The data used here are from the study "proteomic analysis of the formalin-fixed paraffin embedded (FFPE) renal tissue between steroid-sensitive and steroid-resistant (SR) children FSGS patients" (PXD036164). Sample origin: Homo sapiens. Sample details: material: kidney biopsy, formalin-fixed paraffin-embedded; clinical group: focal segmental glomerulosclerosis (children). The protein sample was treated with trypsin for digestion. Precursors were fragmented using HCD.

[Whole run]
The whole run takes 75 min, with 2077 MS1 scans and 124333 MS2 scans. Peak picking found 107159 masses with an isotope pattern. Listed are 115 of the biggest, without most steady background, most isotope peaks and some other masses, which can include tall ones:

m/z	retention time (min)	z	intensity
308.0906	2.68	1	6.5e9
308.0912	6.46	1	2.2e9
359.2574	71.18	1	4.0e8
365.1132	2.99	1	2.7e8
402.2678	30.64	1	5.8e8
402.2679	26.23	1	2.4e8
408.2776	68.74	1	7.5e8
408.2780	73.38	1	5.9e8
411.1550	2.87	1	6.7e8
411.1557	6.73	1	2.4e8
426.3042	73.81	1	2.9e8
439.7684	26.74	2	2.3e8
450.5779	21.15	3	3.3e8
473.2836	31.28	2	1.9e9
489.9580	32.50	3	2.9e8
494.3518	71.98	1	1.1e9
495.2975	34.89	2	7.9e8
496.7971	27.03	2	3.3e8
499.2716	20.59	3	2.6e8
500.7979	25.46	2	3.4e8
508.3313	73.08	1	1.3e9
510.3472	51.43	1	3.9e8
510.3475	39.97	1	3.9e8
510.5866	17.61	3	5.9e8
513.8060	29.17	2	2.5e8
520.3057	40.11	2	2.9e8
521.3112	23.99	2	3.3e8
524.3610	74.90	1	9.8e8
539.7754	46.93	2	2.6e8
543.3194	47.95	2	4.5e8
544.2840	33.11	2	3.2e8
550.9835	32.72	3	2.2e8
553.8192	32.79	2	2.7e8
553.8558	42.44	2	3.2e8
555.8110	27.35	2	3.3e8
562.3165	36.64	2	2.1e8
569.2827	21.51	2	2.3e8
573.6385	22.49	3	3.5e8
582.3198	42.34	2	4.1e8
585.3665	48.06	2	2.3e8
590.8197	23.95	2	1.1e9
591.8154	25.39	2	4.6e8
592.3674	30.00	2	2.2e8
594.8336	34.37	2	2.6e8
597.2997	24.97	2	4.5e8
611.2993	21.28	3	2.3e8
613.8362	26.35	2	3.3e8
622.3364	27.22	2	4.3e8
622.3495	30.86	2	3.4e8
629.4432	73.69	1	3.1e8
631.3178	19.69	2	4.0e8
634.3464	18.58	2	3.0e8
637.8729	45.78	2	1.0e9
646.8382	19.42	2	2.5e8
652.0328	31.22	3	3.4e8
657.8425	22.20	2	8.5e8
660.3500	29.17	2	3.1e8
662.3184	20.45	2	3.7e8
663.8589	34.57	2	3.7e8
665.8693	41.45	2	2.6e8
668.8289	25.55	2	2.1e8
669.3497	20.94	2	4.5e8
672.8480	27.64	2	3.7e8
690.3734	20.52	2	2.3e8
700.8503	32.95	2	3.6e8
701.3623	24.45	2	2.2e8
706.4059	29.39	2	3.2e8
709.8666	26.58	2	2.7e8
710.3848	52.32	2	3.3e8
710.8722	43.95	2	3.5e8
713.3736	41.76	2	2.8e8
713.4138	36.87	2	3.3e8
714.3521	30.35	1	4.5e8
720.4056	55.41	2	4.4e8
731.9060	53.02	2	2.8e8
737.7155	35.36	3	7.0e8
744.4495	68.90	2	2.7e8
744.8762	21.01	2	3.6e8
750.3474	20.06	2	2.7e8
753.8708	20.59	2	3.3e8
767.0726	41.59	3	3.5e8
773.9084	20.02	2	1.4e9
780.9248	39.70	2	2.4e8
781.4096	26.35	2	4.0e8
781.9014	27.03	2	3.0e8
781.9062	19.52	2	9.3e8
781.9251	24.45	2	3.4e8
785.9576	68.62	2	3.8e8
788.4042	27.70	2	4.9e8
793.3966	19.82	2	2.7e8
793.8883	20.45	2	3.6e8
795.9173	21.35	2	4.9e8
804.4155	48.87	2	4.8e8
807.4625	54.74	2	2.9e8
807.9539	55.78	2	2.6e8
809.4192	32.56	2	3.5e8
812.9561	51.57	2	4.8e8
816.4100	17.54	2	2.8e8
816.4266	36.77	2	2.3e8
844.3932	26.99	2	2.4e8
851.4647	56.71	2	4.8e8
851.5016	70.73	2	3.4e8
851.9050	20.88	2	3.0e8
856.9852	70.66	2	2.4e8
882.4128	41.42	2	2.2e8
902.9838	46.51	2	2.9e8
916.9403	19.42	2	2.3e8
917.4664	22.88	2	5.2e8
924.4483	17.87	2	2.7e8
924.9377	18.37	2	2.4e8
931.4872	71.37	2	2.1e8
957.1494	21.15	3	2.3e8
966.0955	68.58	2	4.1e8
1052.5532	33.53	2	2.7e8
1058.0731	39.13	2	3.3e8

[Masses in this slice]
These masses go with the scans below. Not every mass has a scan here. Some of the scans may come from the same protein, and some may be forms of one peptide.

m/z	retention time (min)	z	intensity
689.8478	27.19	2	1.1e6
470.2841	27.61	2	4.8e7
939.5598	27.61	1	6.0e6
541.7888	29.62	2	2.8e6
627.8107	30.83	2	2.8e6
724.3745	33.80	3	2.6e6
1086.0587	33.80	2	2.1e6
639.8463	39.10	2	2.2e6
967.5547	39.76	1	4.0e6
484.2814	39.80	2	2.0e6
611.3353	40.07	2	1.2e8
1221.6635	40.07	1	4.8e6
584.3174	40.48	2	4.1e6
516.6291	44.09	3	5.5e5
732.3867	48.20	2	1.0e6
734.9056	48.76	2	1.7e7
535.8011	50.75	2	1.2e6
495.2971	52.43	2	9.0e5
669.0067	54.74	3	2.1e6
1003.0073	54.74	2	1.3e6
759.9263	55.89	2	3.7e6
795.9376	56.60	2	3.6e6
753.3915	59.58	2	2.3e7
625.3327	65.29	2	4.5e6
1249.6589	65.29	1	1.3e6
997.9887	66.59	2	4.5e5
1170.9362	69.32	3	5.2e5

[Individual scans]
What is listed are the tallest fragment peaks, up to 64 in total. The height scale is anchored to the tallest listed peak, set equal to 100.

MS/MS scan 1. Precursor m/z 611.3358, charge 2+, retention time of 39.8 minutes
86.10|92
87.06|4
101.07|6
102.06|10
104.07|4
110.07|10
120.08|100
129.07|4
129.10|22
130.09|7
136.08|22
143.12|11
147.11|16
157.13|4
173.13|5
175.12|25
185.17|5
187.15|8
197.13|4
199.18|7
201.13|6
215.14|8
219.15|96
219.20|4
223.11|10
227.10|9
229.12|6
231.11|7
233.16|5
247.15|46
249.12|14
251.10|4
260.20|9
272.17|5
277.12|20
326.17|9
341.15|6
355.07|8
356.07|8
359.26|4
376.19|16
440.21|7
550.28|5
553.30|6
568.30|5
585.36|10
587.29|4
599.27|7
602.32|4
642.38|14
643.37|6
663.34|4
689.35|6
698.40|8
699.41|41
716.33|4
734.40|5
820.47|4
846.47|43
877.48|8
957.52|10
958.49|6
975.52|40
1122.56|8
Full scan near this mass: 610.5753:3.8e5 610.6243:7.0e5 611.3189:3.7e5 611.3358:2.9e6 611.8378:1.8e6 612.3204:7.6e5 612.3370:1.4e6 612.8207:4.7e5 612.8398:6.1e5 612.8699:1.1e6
Sequence: VFEFGGPEVLK [99%]
Fragment matches: 147.11 [y1 +K]; 260.20 [y2 +L]; 359.26 [y3 +V]; 585.36 [y5 +PE]; 642.38 [y6 +G]; 699.41 [y7 +G]; 846.47 [y8 +F]; 975.52 [y9 +E]; 247.15 [b2 +VF]; 376.19 [b3 +E]; 129.10 [y1-H2O]; 130.09 [y1-NH3]; 957.52 [y9-H2O]; 958.49 [y9-NH3]; 219.15 [a2]; 227.10 [int. PE]; 249.12 [int. FE-CO]; 277.12 [int. FE]; 326.17 [int. PEV]; 341.15 [int. GGPE]; 86.10 [immonium L/I]; 102.06 [immonium E]; 120.08 [immonium F]

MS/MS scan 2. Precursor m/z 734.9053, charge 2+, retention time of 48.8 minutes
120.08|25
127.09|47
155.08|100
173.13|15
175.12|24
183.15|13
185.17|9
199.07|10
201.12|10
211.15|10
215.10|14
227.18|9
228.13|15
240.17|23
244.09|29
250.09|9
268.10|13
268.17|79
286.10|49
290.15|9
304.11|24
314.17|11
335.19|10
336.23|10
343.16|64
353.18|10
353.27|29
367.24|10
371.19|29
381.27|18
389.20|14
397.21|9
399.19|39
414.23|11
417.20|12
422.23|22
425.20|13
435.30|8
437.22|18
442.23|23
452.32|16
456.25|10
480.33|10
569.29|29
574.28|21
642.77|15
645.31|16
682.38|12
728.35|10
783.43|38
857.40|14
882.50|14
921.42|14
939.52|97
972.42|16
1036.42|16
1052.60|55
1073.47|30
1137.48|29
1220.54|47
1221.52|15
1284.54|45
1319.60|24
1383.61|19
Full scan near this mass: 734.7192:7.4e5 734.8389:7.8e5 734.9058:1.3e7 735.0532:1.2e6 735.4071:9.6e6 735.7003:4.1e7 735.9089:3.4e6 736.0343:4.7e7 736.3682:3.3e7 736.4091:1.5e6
Sequence: ESSIIGVTLFSSTK [99%]
Fragment matches: 335.19 [y3 +STK]; 422.23 [y4 +S]; 569.29 [y5 +F]; 682.38 [y6 +L]; 783.43 [y7 +T]; 882.50 [y8 +V]; 939.52 [y9 +G]; 1052.60 [y10 +I]; 304.11 [b3 +ESS]; 417.20 [b4 +I]; 199.07 [b2-H2O]; 286.10 [b3-H2O]; 399.19 [b4-H2O]; 389.20 [a4]; 120.08 [immonium F]
Probably mixed in: GPLLVQDVVFTDEM(ox)AHFDR (3+, m/z 735.70): 155.08 [b2]; 175.12 [y1]; 268.17 [b3]; 290.15 [y2]; 437.22 [y3]; 574.28 [y4]; 645.31 [y5]; 1036.42 [y8]; 1284.54 [y10]; 1383.61 [y11]

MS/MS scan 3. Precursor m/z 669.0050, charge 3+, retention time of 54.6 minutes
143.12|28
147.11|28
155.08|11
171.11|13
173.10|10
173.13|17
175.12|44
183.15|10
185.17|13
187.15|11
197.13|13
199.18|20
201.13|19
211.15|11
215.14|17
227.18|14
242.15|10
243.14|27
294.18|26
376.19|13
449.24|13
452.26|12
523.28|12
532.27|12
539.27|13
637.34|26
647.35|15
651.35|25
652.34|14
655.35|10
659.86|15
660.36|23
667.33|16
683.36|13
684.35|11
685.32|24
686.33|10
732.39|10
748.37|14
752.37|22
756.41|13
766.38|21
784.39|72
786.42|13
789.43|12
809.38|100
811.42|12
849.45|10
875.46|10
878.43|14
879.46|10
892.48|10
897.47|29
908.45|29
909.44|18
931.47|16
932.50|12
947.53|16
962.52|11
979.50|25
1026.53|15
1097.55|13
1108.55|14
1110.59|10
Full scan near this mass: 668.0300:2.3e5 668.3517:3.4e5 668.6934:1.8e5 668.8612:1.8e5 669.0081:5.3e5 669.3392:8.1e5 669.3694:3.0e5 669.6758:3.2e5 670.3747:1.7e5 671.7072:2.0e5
Sequence: TPGSDVAGVIEAVGDNASAFK [99%]
Fragment matches: 147.11 [y1 +K]; 294.18 [y2 +F]; 452.26 [y4 +SA]; 637.34 [y6 +NA]; 752.37 [y7 +D]; 809.38 [y8 +G]; 908.45 [y9 +V]; 979.50 [y10 +A]; 1108.55 [y11 +E]; 685.32 [b8]; 784.39 [b9 +V]; 897.47 [b10 +I]; 1026.53 [b11 +E]; 1097.55 [b12 +A]; 652.34 [y13-NH3++]; 766.38 [b9-H2O]; 879.46 [b10-H2O]; 171.11 [a2]; 155.08 [int. PG]; 215.14 [int. IE-CO]; 243.14 [int. IE]

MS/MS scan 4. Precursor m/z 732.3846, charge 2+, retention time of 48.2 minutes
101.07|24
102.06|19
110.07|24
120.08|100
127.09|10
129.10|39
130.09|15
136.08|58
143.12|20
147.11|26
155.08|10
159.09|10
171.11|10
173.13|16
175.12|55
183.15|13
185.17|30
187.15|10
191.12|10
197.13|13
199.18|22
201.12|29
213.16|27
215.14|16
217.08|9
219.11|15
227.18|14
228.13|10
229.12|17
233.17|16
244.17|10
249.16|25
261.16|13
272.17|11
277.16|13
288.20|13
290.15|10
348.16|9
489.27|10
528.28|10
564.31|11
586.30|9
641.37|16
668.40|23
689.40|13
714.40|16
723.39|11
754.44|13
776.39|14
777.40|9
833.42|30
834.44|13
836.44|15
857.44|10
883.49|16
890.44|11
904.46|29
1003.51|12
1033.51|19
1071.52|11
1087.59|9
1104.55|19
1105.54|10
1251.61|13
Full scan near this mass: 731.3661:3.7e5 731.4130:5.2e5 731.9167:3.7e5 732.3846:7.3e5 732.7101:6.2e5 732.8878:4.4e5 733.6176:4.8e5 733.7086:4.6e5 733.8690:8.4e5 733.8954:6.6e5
Sequence: VLFAEAGPDFELR [99%]
Fragment matches: 175.12 [y1 +R]; 288.20 [y2 +L]; 564.31 [y4 +FE]; 776.39 [y6 +PD]; 833.42 [y7 +G]; 904.46 [y8 +A]; 1033.51 [y9 +E]; 1104.55 [y10 +A]; 1251.61 [y11 +F]; 213.16 [b2 +VL]; 185.17 [a2]; 723.39 [prec-H2O++]; 348.16 [int. FAE]; 102.06 [immonium E]; 120.08 [immonium F]

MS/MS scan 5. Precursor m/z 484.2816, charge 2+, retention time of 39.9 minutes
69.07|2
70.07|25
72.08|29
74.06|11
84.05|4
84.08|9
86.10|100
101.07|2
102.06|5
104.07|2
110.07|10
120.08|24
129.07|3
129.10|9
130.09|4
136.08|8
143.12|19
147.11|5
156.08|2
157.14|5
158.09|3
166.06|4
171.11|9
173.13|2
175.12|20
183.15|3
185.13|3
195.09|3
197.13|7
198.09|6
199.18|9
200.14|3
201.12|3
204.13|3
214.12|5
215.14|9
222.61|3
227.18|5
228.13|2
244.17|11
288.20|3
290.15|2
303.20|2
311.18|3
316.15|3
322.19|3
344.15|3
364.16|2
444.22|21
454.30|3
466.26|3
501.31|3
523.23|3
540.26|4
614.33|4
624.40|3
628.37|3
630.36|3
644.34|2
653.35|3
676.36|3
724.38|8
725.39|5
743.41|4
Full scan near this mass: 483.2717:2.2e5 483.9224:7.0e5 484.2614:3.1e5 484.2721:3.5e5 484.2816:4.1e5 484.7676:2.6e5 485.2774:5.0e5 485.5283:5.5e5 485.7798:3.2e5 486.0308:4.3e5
Sequence: no peptide assigned

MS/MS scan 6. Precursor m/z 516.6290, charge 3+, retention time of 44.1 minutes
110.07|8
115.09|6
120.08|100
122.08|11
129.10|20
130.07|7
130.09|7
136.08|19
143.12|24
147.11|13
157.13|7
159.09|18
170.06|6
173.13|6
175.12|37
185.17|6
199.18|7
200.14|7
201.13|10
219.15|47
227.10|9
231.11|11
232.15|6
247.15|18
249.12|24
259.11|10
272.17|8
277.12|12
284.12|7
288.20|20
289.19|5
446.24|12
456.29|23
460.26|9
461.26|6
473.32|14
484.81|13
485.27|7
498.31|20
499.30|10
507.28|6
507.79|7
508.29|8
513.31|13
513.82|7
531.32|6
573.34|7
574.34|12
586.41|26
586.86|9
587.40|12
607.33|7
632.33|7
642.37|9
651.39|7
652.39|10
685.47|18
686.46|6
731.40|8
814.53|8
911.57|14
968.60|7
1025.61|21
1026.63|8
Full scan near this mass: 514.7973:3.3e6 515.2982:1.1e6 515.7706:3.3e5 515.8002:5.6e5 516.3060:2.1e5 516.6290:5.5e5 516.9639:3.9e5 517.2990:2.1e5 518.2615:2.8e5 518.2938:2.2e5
Against scan 1, this peptide measures about 326.21 Da heavier. Recurring here: that scan's b2. Moved by the same mass: scan 1's y1 to 473.32 (y3 here), y2 to 586.41 (y4 here), y3 to 685.47 (y5 here), y5 to 911.57 (y7 here), y6 to 968.60 (y8 here).
Sequence: VFEFGGPEVLK(cam)LR [90%]
Fragment matches: 175.12 [y1 +R]; 288.20 [y2 +L]; 473.32 [y3 +K(cam)]; 586.41 [y4 +L]; 685.47 [y5 +V]; 814.53 [y6 +E]; 911.57 [y7 +P]; 456.29 [y7++]; 968.60 [y8 +G]; 484.81 [y8++]; 1025.61 [y9 +G]; 513.31 [y9++]; 586.86 [y10++ +F]; 247.15 [b2 +VF]; 642.37 [y11-H2O++]; 219.15 [a2]; 227.10 [int. PE]; 249.12 [int. FE-CO]; 259.11 [int. FE-H2O]; 277.12 [int. FE]; 120.08 [immonium F]

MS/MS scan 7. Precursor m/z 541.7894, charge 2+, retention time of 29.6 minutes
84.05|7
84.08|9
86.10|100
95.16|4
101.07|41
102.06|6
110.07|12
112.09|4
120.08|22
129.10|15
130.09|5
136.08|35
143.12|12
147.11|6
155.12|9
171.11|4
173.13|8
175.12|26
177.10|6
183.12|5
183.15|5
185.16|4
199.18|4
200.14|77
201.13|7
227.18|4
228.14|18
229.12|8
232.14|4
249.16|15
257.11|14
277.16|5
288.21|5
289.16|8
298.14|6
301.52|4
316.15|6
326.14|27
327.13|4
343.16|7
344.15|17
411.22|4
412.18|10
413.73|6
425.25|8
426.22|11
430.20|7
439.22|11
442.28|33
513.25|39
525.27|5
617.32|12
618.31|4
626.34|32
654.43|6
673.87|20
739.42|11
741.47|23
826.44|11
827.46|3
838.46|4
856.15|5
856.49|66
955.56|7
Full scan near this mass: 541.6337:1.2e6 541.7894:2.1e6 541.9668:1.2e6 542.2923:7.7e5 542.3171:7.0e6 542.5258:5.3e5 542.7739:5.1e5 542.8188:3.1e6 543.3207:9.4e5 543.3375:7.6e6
Sequence: (fo)-DLSLLSHGGR [75%]; another sequence or form [25%]
Fragment matches: 175.12 [y1 +R]; 232.14 [y2 +G]; 289.16 [y3 +G]; 426.22 [y4 +H]; 513.25 [y5 +S]; 626.34 [y6 +L]; 739.42 [y7 +L]; 826.44 [y8 +S]; 413.73 [y8++]; 257.11 [b2 +(fo)-DL]; 344.15 [b3 +S]; 326.14 [b3-H2O]; 439.22 [b4-H2O]; 229.12 [a2]; 316.15 [a3]; 86.10 [immonium L/I]; 110.07 [immonium H]; 112.09 [immonium R-NH3]

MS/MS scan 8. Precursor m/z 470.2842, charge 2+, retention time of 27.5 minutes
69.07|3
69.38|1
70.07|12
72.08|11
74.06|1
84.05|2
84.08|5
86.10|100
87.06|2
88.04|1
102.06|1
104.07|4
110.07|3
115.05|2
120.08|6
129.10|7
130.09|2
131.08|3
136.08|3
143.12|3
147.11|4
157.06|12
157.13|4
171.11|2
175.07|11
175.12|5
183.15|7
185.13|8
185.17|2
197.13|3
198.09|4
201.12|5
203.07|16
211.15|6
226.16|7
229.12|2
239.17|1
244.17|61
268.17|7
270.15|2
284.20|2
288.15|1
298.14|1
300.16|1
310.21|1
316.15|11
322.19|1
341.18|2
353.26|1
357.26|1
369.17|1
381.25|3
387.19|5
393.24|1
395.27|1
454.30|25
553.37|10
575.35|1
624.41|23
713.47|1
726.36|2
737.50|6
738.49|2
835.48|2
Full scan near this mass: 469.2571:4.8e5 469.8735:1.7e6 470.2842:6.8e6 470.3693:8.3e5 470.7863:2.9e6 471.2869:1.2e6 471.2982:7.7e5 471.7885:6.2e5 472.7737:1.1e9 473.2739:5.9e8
Sequence: SDIAVPIPK [99%]
Fragment matches: 147.11 [y1 +K]; 244.17 [y2 +P]; 357.26 [y3 +I]; 454.30 [y4 +P]; 553.37 [y5 +V]; 624.41 [y6 +A]; 737.50 [y7 +I]; 203.07 [b2 +SD]; 316.15 [b3 +I]; 387.19 [b4 +A]; 129.10 [y1-H2O]; 130.09 [y1-NH3]; 226.16 [y2-H2O]; 298.14 [b3-H2O]; 175.07 [a2]; 288.15 [a3]; 143.12 [int. AV-CO]; 157.13 [int. IA-CO]; 171.11 [int. AV]; 183.15 [int. PI-CO]; 185.13 [int. IA]; 197.13 [int. VP]; 201.12 [int. DI-CO]; 211.15 [int. PI]; 229.12 [int. DI]; 268.17 [int. AVP]; 284.20 [int. IAV]; 300.16 [int. DIA]; 310.21 [int. VPI]; 381.25 [int. IAVP]; 70.07 [immonium P]; 72.08 [immonium V]; 84.08 [immonium K-NH3]; 86.10 [immonium L/I]; 88.04 [immonium D]

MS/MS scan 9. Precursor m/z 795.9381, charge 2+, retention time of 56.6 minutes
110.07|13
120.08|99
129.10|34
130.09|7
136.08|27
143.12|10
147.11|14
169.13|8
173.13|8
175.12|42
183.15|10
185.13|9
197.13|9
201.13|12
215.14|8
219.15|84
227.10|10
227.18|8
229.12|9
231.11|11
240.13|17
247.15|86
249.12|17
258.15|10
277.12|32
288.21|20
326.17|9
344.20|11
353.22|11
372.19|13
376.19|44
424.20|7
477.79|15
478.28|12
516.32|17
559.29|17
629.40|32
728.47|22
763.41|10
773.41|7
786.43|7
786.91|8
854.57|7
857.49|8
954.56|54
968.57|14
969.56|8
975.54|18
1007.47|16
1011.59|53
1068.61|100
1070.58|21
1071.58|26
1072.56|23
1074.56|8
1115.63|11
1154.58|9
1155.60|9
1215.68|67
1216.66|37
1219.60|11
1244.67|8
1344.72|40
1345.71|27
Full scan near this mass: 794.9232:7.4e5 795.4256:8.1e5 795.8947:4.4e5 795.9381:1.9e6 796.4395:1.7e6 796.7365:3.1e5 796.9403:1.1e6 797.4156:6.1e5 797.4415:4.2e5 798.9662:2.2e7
Against scan 6, the neutral mass is about 43.00 Da heavier. The peaks in common include scan 6's b2, y1 and y2. Shifted by that mass, divided by the ion's charge: that scan's y3 to 516.32, y4 to 629.40, y5 to 728.47, y7 to 954.56, y7++ to 477.79.
Sequence: VFEFGGPEVLK(succ)LR [90%]
Fragment matches: 175.12 [y1 +R]; 288.21 [y2 +L]; 516.32 [y3 +K(succ)]; 629.40 [y4 +L]; 728.47 [y5 +V]; 954.56 [y7 +PE]; 477.79 [y7++]; 1011.59 [y8 +G]; 1068.61 [y9 +G]; 1215.68 [y10 +F]; 1344.72 [y11 +E]; 247.15 [b2 +VF]; 376.19 [b3 +E]; 219.15 [a2]; 201.13 [int. EV-CO]; 227.10 [int. PE]; 229.12 [int. EV]; 249.12 [int. FE-CO]; 277.12 [int. FE]; 326.17 [int. PEV]; 120.08 [immonium F]

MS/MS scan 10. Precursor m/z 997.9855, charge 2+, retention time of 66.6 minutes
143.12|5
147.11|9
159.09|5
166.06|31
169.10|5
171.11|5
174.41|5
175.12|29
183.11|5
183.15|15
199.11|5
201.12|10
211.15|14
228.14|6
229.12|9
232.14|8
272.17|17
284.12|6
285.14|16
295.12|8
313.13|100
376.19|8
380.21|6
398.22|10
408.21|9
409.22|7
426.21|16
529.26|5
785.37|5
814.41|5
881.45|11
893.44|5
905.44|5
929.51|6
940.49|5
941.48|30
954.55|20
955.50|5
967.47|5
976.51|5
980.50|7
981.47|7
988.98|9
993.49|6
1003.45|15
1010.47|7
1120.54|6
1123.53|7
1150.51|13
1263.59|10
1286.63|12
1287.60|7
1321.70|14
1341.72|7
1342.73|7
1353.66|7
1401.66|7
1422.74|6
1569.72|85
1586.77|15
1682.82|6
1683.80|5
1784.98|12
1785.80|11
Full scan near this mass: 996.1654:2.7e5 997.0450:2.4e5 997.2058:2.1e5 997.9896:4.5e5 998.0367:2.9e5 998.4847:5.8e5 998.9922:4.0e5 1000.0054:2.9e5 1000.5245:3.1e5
Sequence: (fo)-HFIPADYLESTEEFIR [80%]; another sequence or form [20%]
Fragment matches: 175.12 [y1 +R]; 881.45 [y7]; 1010.47 [y8 +E]; 1286.63 [y10 +YL]; 1401.66 [y11 +D]; 1569.72 [y13 +PA]; 785.37 [y13++]; 1682.82 [y14 +I]; 166.06 [b1 +(fo)-H]; 313.13 [b2 +F]; 426.21 [b3 +I]; 295.12 [b2-H2O]; 408.21 [b3-H2O]; 967.47 [b8-H2O]; 285.14 [a2]; 398.22 [a3]; 988.98 [prec-H2O++]; 169.10 [int. PA]; 284.12 [int. PAD]

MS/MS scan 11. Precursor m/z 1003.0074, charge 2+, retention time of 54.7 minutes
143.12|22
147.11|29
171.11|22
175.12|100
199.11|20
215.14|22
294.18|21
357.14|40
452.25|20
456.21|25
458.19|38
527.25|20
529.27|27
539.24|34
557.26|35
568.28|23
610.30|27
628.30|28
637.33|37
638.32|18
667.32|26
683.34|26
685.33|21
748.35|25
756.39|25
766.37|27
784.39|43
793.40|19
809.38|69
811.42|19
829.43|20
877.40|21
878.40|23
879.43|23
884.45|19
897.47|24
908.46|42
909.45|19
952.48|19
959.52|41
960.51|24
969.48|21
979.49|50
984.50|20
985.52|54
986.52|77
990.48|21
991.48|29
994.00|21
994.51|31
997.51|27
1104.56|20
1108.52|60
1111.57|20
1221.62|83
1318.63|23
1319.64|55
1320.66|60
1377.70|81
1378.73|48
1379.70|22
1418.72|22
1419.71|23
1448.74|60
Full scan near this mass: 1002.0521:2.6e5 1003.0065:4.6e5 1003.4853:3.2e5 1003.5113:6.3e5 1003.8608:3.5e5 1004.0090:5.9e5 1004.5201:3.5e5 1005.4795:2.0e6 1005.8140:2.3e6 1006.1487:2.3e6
Same neutral mass as scan 3, in a different charge state and at about the same time. Shared peaks include that scan's y1, y2, y4, y6, y8, y9, y10 and y11.
Sequence: TPGSDVAGVIEAVGDNASAFK [99%]
Fragment matches: 147.11 [y1 +K]; 294.18 [y2 +F]; 452.25 [y4 +SA]; 637.33 [y6 +NA]; 809.38 [y8 +GD]; 908.46 [y9 +V]; 979.49 [y10 +A]; 1108.52 [y11 +E]; 1221.62 [y12 +I]; 1320.66 [y13 +V]; 1377.70 [y14 +G]; 1448.74 [y15 +A]; 952.48 [y20++]; 199.11 [b2 +TP]; 458.19 [b5 +GSD]; 557.26 [b6 +V]; 628.30 [b7 +A]; 784.39 [b9 +GV]; 897.47 [b10 +I]; 539.24 [b6-H2O]; 766.37 [b9-H2O]; 171.11 [a2]; 994.00 [prec-H2O++]; 357.14 [int. PGSD]; 456.21 [int. PGSDV]; 527.25 [int. PGSDVA]; 994.51 [prec-H2O++ iso1]

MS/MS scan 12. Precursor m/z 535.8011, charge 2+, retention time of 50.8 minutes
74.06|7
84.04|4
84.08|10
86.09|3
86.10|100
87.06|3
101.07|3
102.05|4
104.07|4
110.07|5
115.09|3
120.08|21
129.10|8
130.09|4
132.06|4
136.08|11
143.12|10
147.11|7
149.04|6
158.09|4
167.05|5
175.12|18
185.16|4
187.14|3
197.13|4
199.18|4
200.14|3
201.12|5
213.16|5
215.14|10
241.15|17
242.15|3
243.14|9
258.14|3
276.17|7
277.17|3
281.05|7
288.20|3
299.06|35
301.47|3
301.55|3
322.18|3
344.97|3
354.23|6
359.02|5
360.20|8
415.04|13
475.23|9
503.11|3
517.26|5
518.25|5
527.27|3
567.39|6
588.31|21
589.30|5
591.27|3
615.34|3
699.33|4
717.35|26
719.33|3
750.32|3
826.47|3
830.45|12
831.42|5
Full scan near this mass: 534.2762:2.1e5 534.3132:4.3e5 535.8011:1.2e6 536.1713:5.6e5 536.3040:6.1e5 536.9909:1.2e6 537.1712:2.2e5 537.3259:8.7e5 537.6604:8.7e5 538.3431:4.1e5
Sequence: (fo)-VILEIDNAR [85%]; another sequence or form [15%]
Fragment matches: 175.12 [y1 +R]; 360.20 [y3 +NA]; 475.23 [y4 +D]; 588.31 [y5 +I]; 717.35 [y6 +E]; 830.45 [y7 +L]; 241.15 [b2 +(fo)-VI]; 354.23 [b3 +L]; 158.09 [y1-NH3]; 699.33 [y6-H2O]; 213.16 [a2]; 527.27 [prec-NH3++]; 215.14 [int. LE-CO]; 243.14 [int. LE]; 84.04 [immonium E-H2O]; 86.10 [immonium L/I]; 87.06 [immonium N]; 102.05 [immonium E]

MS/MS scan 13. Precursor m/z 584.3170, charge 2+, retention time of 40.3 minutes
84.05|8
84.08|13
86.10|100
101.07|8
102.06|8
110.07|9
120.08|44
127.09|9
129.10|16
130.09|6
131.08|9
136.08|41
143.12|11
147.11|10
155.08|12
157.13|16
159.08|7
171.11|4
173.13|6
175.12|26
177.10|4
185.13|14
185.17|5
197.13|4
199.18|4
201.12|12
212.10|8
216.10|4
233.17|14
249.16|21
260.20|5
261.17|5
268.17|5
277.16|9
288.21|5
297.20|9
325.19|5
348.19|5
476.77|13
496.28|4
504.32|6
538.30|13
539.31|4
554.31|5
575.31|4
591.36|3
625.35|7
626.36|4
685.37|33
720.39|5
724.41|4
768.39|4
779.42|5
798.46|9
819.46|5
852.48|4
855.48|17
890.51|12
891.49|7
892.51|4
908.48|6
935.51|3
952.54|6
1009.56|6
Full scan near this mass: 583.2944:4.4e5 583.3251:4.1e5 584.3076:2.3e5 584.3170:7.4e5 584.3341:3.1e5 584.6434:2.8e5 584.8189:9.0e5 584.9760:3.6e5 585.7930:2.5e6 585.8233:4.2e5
Sequence: SAGPGLFSYIR [99%]
Fragment matches: 175.12 [y1 +R]; 288.21 [y2 +I]; 538.30 [y4 +SY]; 685.37 [y5 +F]; 798.46 [y6 +L]; 855.48 [y7 +G]; 952.54 [y8 +P]; 476.77 [y8++]; 1009.56 [y9 +G]; 159.08 [b2 +SA]; 216.10 [b3 +G]; 935.51 [y8-NH3]; 496.28 [y9-H2O++]; 131.08 [a2]; 575.31 [prec-H2O++]; 127.09 [int. GP-CO]; 143.12 [int. GL-CO]; 155.08 [int. GP]; 171.11 [int. GL]; 212.10 [int. GPG]; 325.19 [int. GPGL]; 348.19 [int. LFS]; 86.10 [immonium L/I]; 120.08 [immonium F]; 136.08 [immonium Y]

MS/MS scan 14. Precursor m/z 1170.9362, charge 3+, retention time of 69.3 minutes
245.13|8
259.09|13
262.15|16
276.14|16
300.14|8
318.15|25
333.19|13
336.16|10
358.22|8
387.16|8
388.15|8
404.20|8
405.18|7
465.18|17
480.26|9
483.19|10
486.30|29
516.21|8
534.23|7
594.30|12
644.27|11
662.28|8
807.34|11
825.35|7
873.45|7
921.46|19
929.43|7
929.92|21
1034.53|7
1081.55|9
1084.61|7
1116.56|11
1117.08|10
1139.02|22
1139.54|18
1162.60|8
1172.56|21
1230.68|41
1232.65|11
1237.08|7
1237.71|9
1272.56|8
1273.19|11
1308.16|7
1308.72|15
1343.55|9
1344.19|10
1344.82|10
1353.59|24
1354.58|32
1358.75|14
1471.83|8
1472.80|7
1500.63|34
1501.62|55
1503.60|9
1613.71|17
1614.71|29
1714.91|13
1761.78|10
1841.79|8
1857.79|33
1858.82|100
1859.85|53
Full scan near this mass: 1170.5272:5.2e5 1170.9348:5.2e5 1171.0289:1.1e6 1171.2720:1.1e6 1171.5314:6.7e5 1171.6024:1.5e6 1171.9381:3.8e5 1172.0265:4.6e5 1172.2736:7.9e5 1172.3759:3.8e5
Sequence: EEFQQYAAALQAGM(ox)EIGWLKPVIGSQYPLEK [90%]
Fragment matches: 486.30 [y4]; 921.46 [y8]; 1034.53 [y9 +I]; 1230.68 [y11 +PV]; 1358.75 [y12 +K]; 1471.83 [y13 +L]; 259.09 [b2 +EE]; 534.23 [b4 +FQ]; 662.28 [b5 +Q]; 825.35 [b6 +Y]; 388.15 [b3-H2O]; 516.21 [b4-H2O]; 644.27 [b5-H2O]; 807.34 [b6-H2O]

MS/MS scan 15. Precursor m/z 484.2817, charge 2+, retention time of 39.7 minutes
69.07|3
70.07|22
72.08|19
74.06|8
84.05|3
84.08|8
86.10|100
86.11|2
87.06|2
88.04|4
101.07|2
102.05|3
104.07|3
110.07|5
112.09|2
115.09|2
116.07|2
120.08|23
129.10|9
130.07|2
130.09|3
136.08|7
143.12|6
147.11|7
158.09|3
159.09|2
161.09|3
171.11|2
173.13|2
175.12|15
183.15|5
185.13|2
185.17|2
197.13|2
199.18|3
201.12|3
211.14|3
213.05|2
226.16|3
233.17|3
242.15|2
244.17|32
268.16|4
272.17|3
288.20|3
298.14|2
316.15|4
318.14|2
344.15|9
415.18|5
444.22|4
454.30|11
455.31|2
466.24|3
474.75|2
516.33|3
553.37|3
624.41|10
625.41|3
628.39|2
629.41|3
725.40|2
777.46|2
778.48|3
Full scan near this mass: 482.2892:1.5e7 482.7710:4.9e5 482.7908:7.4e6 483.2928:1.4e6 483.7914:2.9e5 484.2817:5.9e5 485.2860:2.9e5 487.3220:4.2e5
Compared with scan 8, the neutral mass is about 28.00 Da heavier. Shared peaks include scan 8's y1, y2, y4, y5 and y6. Moved by the same mass: scan 8's b3 to 344.15, b4 to 415.18.
Sequence: (fo)-SDIAVPIPK [85%]; another sequence or form [15%]
Fragment matches: 147.11 [y1 +K]; 244.17 [y2 +P]; 454.30 [y4 +PI]; 553.37 [y5 +V]; 624.41 [y6 +A]; 344.15 [b3 +(fo)-SDI]; 415.18 [b4 +A]; 129.10 [y1-H2O]; 130.09 [y1-NH3]; 226.16 [y2-H2O]; 213.05 [b2-H2O]; 88.04 [a1]; 316.15 [a3]; 143.12 [int. AV-CO]; 171.11 [int. AV]; 183.15 [int. PI-CO]; 197.13 [int. VP]; 211.14 [int. PI]; 268.16 [int. AVP]; 70.07 [immonium P]; 72.08 [immonium V]; 84.08 [immonium K-NH3]; 86.10 [immonium L/I]

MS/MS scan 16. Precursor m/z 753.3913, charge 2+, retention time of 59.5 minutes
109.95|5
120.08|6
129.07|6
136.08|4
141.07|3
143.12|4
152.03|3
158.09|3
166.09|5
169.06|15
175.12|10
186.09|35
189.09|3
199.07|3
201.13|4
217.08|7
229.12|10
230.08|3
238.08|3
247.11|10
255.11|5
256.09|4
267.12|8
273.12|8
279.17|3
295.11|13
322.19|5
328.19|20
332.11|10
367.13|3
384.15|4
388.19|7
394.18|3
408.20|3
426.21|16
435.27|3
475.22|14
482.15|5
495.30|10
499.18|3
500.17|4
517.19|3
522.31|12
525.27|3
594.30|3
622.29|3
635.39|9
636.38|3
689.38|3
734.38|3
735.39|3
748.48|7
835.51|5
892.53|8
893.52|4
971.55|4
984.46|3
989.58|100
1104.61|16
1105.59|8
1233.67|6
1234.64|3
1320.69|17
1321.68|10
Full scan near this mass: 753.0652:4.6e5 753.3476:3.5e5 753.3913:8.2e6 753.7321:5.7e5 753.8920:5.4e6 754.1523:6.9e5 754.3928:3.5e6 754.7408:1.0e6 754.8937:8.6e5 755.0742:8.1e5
Sequence: GQSEDPGSLLSLFR [99%]
Fragment matches: 175.12 [y1 +R]; 322.19 [y2 +F]; 435.27 [y3 +L]; 522.31 [y4 +S]; 635.39 [y5 +L]; 748.48 [y6 +L]; 835.51 [y7 +S]; 892.53 [y8 +G]; 989.58 [y9 +P]; 495.30 [y9++]; 1104.61 [y10 +D]; 1320.69 [y12 +SE]; 186.09 [b2 +GQ]; 273.12 [b3 +S]; 517.19 [b5 +ED]; 984.46 [b10]; 169.06 [b2-NH3]; 255.11 [b3-H2O]; 256.09 [b3-NH3]; 384.15 [b4-H2O]; 499.18 [b5-H2O]; 500.17 [b5-NH3]; 158.09 [a2]; 189.09 [int. SE-CO]; 199.07 [int. SE-H2O]; 201.13 [int. SL]; 217.08 [int. SE]; 120.08 [immonium F]

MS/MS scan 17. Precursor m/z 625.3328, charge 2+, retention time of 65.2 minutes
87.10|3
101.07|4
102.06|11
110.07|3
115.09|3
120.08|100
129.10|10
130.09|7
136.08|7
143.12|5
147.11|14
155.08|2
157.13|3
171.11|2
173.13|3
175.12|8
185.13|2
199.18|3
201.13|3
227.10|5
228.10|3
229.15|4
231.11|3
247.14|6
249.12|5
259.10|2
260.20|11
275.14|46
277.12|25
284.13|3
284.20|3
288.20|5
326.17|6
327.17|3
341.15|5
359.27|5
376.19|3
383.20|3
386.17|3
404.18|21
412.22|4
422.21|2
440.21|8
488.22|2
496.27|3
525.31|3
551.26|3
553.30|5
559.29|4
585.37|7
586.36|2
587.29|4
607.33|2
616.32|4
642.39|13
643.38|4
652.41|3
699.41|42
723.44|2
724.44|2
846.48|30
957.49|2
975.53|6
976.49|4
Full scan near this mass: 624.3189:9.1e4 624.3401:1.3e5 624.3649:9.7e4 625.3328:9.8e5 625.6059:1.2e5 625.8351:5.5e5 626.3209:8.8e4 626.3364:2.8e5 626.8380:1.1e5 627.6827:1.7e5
Compared with scan 1, the neutral mass is about 27.99 Da heavier. Recurring here: scan 1's y1, y2, y3, y5, y6, y7, y8 and y9. Shifted by that mass: scan 1's b2 to 275.14, b3 to 404.18.
Sequence: (fo)-VFEFGGPEVLK [85%]; another sequence or form [15%]
Fragment matches: 147.11 [y1 +K]; 260.20 [y2 +L]; 359.27 [y3 +V]; 585.37 [y5 +PE]; 642.39 [y6 +G]; 699.41 [y7 +G]; 846.48 [y8 +F]; 975.53 [y9 +E]; 275.14 [b2 +(fo)-VF]; 404.18 [b3 +E]; 551.26 [b4 +F]; 129.10 [y1-H2O]; 130.09 [y1-NH3]; 386.17 [b3-H2O]; 247.14 [a2]; 376.19 [a3]; 616.32 [prec-H2O++]; 155.08 [int. GP]; 227.10 [int. PE]; 277.12 [int. FE]; 284.13 [int. GPE]; 326.17 [int. PEV]; 341.15 [int. GGPE]; 383.20 [int. GPEV]; 102.06 [immonium E]; 120.08 [immonium F]

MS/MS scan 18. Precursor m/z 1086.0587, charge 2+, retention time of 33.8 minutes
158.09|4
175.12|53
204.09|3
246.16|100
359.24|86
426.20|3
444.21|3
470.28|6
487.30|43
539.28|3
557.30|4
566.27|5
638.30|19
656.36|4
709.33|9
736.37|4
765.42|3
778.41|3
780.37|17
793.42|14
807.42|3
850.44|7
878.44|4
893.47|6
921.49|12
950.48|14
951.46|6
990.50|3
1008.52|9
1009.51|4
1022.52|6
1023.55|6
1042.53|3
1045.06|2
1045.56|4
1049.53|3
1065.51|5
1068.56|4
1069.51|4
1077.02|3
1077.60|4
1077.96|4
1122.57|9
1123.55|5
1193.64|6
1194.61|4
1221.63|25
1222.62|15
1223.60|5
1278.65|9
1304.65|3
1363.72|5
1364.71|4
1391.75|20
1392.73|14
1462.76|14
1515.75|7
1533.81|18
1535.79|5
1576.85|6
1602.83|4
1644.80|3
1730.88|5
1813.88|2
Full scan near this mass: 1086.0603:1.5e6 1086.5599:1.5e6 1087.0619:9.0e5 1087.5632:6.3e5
Sequence: AGESVLVHGASGGVGLAAC(triox)QIAR [90%]
Fragment matches: 175.12 [y1 +R]; 246.16 [y2 +A]; 359.24 [y3 +I]; 487.30 [y4 +Q]; 638.30 [y5 +C(triox)]; 709.33 [y6 +A]; 780.37 [y7 +A]; 893.47 [y8 +L]; 950.48 [y9 +G]; 1049.53 [y10 +V]; 1515.75 [y16]; 444.21 [b5]; 557.30 [b6 +L]; 656.36 [b7 +V]; 793.42 [b8 +H]; 850.44 [b9 +G]; 921.49 [b10 +A]; 1008.52 [b11 +S]; 1122.57 [b13 +GG]; 1221.63 [b14 +V]; 1278.65 [b15 +G]; 1391.75 [b16 +L]; 1462.76 [b17 +A]; 1533.81 [b18 +A]; 158.09 [y1-NH3]; 470.28 [y4-NH3]; 1304.65 [y14-NH3]; 426.20 [b5-H2O]; 539.28 [b6-H2O]; 990.50 [b11-H2O]; 1193.64 [a14]

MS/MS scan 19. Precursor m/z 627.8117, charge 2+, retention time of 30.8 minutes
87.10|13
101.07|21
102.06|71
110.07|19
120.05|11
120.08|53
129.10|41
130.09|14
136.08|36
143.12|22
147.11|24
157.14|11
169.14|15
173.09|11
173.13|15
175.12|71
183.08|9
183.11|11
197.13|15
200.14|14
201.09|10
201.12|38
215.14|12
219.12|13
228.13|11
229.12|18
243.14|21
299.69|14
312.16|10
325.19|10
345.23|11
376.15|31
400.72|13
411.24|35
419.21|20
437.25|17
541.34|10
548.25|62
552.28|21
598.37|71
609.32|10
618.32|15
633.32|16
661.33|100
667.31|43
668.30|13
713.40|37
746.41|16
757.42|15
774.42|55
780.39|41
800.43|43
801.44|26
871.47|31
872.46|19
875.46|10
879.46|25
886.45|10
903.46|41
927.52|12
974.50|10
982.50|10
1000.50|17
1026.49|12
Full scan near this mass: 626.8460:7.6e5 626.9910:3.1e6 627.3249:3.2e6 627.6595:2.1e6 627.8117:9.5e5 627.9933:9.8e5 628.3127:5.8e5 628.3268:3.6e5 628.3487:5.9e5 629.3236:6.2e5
Sequence: no peptide assigned

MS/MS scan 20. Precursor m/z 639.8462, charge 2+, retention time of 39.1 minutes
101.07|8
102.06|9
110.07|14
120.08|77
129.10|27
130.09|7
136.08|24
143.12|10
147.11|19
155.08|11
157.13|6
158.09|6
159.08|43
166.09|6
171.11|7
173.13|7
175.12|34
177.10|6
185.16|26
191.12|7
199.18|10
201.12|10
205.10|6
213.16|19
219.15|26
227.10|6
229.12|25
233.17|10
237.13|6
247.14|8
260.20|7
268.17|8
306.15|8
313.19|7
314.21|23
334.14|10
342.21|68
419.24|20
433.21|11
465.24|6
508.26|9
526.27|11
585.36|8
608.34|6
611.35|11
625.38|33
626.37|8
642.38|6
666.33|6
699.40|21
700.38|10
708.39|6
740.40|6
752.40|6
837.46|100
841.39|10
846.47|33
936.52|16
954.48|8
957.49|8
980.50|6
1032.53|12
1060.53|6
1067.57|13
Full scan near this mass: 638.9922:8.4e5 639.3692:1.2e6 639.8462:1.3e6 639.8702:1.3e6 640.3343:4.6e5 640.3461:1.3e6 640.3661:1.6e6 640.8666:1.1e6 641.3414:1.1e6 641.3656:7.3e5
Against scan 1, this peptide measures about 57.02 Da heavier. Shared peaks include scan 1's b2, y1, y2, y5, y6, y7 and y8. Moved by the same mass: scan 1's b3 to 433.21, y9 to 1032.53.
Sequence: VFE(cam)FGGPEVLK [80%]; (cam)-VFEFGGPEVLK [10%]
The peaks do not settle the modification site.
Fragment matches, assuming the first: 147.11 [y1 +K]; 260.20 [y2 +L]; 585.36 [y5 +PEV]; 642.38 [y6 +G]; 699.40 [y7 +G]; 846.47 [y8 +F]; 1032.53 [y9 +E(cam)]; 247.14 [b2 +VF]; 433.21 [b3 +E(cam)]; 129.10 [y1-H2O]; 130.09 [y1-NH3]; 508.26 [y9-NH3++]; 219.15 [a2]; 342.21 [int. EVL]; 102.06 [immonium E]; 120.08 [immonium F]

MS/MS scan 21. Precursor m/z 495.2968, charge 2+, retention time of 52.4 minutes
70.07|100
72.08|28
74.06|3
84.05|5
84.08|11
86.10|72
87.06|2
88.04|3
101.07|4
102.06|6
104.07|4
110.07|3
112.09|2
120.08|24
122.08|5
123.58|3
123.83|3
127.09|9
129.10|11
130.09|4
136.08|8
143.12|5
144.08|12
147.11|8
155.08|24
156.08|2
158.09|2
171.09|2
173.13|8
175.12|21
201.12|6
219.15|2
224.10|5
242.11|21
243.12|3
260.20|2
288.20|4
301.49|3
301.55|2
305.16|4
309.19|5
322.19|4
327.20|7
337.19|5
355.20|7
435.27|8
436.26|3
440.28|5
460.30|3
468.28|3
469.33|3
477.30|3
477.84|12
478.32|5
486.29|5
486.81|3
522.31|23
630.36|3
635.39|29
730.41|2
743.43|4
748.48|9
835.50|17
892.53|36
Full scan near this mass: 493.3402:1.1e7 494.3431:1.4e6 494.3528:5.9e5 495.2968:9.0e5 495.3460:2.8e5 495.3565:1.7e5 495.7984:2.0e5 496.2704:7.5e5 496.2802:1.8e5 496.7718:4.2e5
Compared with scan 16, the neutral mass is about 516.19 Da lighter. Shared peaks include scan 16's y1, y2, y3, y4, y5, y6, y7 and y8.
Sequence: PGSLLSLFR [99%]
Fragment matches: 175.12 [y1 +R]; 322.19 [y2 +F]; 435.27 [y3 +L]; 522.31 [y4 +S]; 635.39 [y5 +L]; 748.48 [y6 +L]; 835.50 [y7 +S]; 892.53 [y8 +G]; 155.08 [b2 +PG]; 242.11 [b3 +S]; 355.20 [b4 +L]; 468.28 [b5 +L]; 158.09 [y1-NH3]; 305.16 [y2-NH3]; 309.19 [y5-H2O++]; 224.10 [b3-H2O]; 337.19 [b4-H2O]; 127.09 [a2]; 327.20 [a4]; 486.29 [prec-H2O++]; 173.13 [int. SL-CO]; 201.12 [int. SL]; 70.07 [immonium P]; 86.10 [immonium L/I]; 112.09 [immonium R-NH3]; 120.08 [immonium F]

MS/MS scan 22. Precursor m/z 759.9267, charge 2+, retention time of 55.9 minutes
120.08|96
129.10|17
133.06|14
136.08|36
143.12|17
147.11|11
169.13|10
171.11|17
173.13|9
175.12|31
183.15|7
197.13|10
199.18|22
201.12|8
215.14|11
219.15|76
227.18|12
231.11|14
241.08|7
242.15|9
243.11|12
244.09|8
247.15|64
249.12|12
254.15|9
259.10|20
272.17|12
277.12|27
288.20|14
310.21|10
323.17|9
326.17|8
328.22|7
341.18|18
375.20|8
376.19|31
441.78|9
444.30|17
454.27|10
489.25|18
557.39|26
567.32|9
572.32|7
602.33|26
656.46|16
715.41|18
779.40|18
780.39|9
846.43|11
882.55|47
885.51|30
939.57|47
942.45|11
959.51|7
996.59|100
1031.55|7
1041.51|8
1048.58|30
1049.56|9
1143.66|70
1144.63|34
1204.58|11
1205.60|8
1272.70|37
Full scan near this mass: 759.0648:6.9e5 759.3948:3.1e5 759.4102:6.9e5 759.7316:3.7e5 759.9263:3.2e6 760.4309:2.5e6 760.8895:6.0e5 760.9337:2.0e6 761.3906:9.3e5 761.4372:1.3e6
Relative to scan 6, this peptide measures about 29.03 Da lighter. Shared peaks include scan 6's b2, y1 and y2. Moved by the same mass, divided by the ion's charge: scan 6's y3 to 444.30, y4 to 557.39, y5 to 656.46, y7 to 882.55, y7++ to 441.78.
Sequence: VFEFGGPEVLK(fo)LR [90%]
Fragment matches: 175.12 [y1 +R]; 288.20 [y2 +L]; 444.30 [y3 +K(fo)]; 557.39 [y4 +L]; 656.46 [y5 +V]; 882.55 [y7 +PE]; 441.78 [y7++]; 939.57 [y8 +G]; 996.59 [y9 +G]; 1143.66 [y10 +F]; 572.32 [y10++]; 1272.70 [y11 +E]; 247.15 [b2 +VF]; 376.19 [b3 +E]; 219.15 [a2]; 326.17 [int. PEV]; 120.08 [immonium F]

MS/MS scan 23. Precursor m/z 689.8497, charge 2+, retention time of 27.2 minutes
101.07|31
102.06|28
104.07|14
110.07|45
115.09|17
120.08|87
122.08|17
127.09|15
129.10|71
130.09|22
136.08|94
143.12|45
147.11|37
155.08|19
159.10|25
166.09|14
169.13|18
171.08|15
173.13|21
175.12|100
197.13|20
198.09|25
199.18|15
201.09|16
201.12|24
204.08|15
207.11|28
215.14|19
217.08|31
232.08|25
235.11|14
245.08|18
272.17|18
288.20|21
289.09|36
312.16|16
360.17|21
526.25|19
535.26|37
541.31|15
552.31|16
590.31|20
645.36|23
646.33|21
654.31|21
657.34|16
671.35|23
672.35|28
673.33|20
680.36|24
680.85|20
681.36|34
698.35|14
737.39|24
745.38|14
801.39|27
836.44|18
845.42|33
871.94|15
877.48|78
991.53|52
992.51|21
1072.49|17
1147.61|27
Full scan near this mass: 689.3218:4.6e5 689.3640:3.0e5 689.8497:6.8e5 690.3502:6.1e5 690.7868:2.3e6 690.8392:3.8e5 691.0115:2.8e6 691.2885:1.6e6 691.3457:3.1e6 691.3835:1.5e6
Sequence: AC(cam)GVNPVETYIR [99%]
Fragment matches: 175.12 [y1 +R]; 288.20 [y2 +I]; 552.31 [y4 +TY]; 681.36 [y5 +E]; 877.48 [y7 +PV]; 991.53 [y8 +N]; 1147.61 [y10 +GV]; 654.31 [y11++ +C(cam)]; 232.08 [b2 +AC(cam)]; 289.09 [b3 +G]; 204.08 [a2]; 680.85 [prec-H2O++]; 102.06 [immonium E]; 136.08 [immonium Y]

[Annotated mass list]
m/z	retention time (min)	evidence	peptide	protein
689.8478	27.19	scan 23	AC(cam)GVNPVETYIR	CRYZ
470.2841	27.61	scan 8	SDIAVPIPK	CRYZ
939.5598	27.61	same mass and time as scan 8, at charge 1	SDIAVPIPK	CRYZ
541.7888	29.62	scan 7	(fo)-DLSLLSHGGR (uncertain)	CRYZ, if the peptide is right
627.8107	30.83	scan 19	no label	-
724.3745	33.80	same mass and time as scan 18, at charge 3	AGESVLVHGASGGVGLAAC(triox)QIAR	CRYZ
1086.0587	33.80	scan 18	AGESVLVHGASGGVGLAAC(triox)QIAR	CRYZ
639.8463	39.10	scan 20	VFE(cam)FGGPEVLK (site uncertain)	CRYZ
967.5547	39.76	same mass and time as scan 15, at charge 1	(fo)-SDIAVPIPK	CRYZ
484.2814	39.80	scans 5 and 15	(fo)-SDIAVPIPK	CRYZ
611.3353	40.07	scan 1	VFEFGGPEVLK	CRYZ
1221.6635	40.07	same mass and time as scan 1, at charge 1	VFEFGGPEVLK	CRYZ
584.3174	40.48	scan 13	SAGPGLFSYIR	SLC3A2
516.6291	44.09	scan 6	VFEFGGPEVLK(cam)LR	CRYZ
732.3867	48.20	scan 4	VLFAEAGPDFELR	RTKN
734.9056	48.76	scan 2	ESSIIGVTLFSSTK	CRYZ
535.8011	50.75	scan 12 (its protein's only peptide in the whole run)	(fo)-VILEIDNAR	KRT15 (or a close relative), a contaminant (rests on one peptide)
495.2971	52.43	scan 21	PGSLLSLFR	SLC3A2
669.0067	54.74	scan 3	TPGSDVAGVIEAVGDNASAFK	CRYZ
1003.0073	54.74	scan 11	TPGSDVAGVIEAVGDNASAFK	CRYZ
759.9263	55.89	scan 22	VFEFGGPEVLK(fo)LR	CRYZ
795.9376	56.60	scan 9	VFEFGGPEVLK(succ)LR	CRYZ
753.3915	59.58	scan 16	GQSEDPGSLLSLFR	SLC3A2
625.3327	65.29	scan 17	(fo)-VFEFGGPEVLK	CRYZ
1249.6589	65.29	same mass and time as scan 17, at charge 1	(fo)-VFEFGGPEVLK	CRYZ
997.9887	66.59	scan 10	(fo)-HFIPADYLESTEEFIR (uncertain)	SORBS1, if the peptide is right
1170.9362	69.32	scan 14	EEFQQYAAALQAGM(ox)EIGWLKPVIGSQYPLEK	CRYZ

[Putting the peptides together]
- Scans 1, 2, 3, 6, 8, 9, 11, 14, 15, 17, 18, 20, 22 and 23: 8 peptides of Quinone oxidoreductase (CRYZ, Q08257). These scans cover residues 13-34, 44-55, 68-88, 148-170 and 263-307 of its 329 residues. Scan 7 may belong here too.
- Scans 13, 16 and 21: 3 peptides of Amino acid transporter heavy chain SLC3A2 (SLC3A2, P08195). These scans cover residues 511-524 and 545-555 of its 630 residues.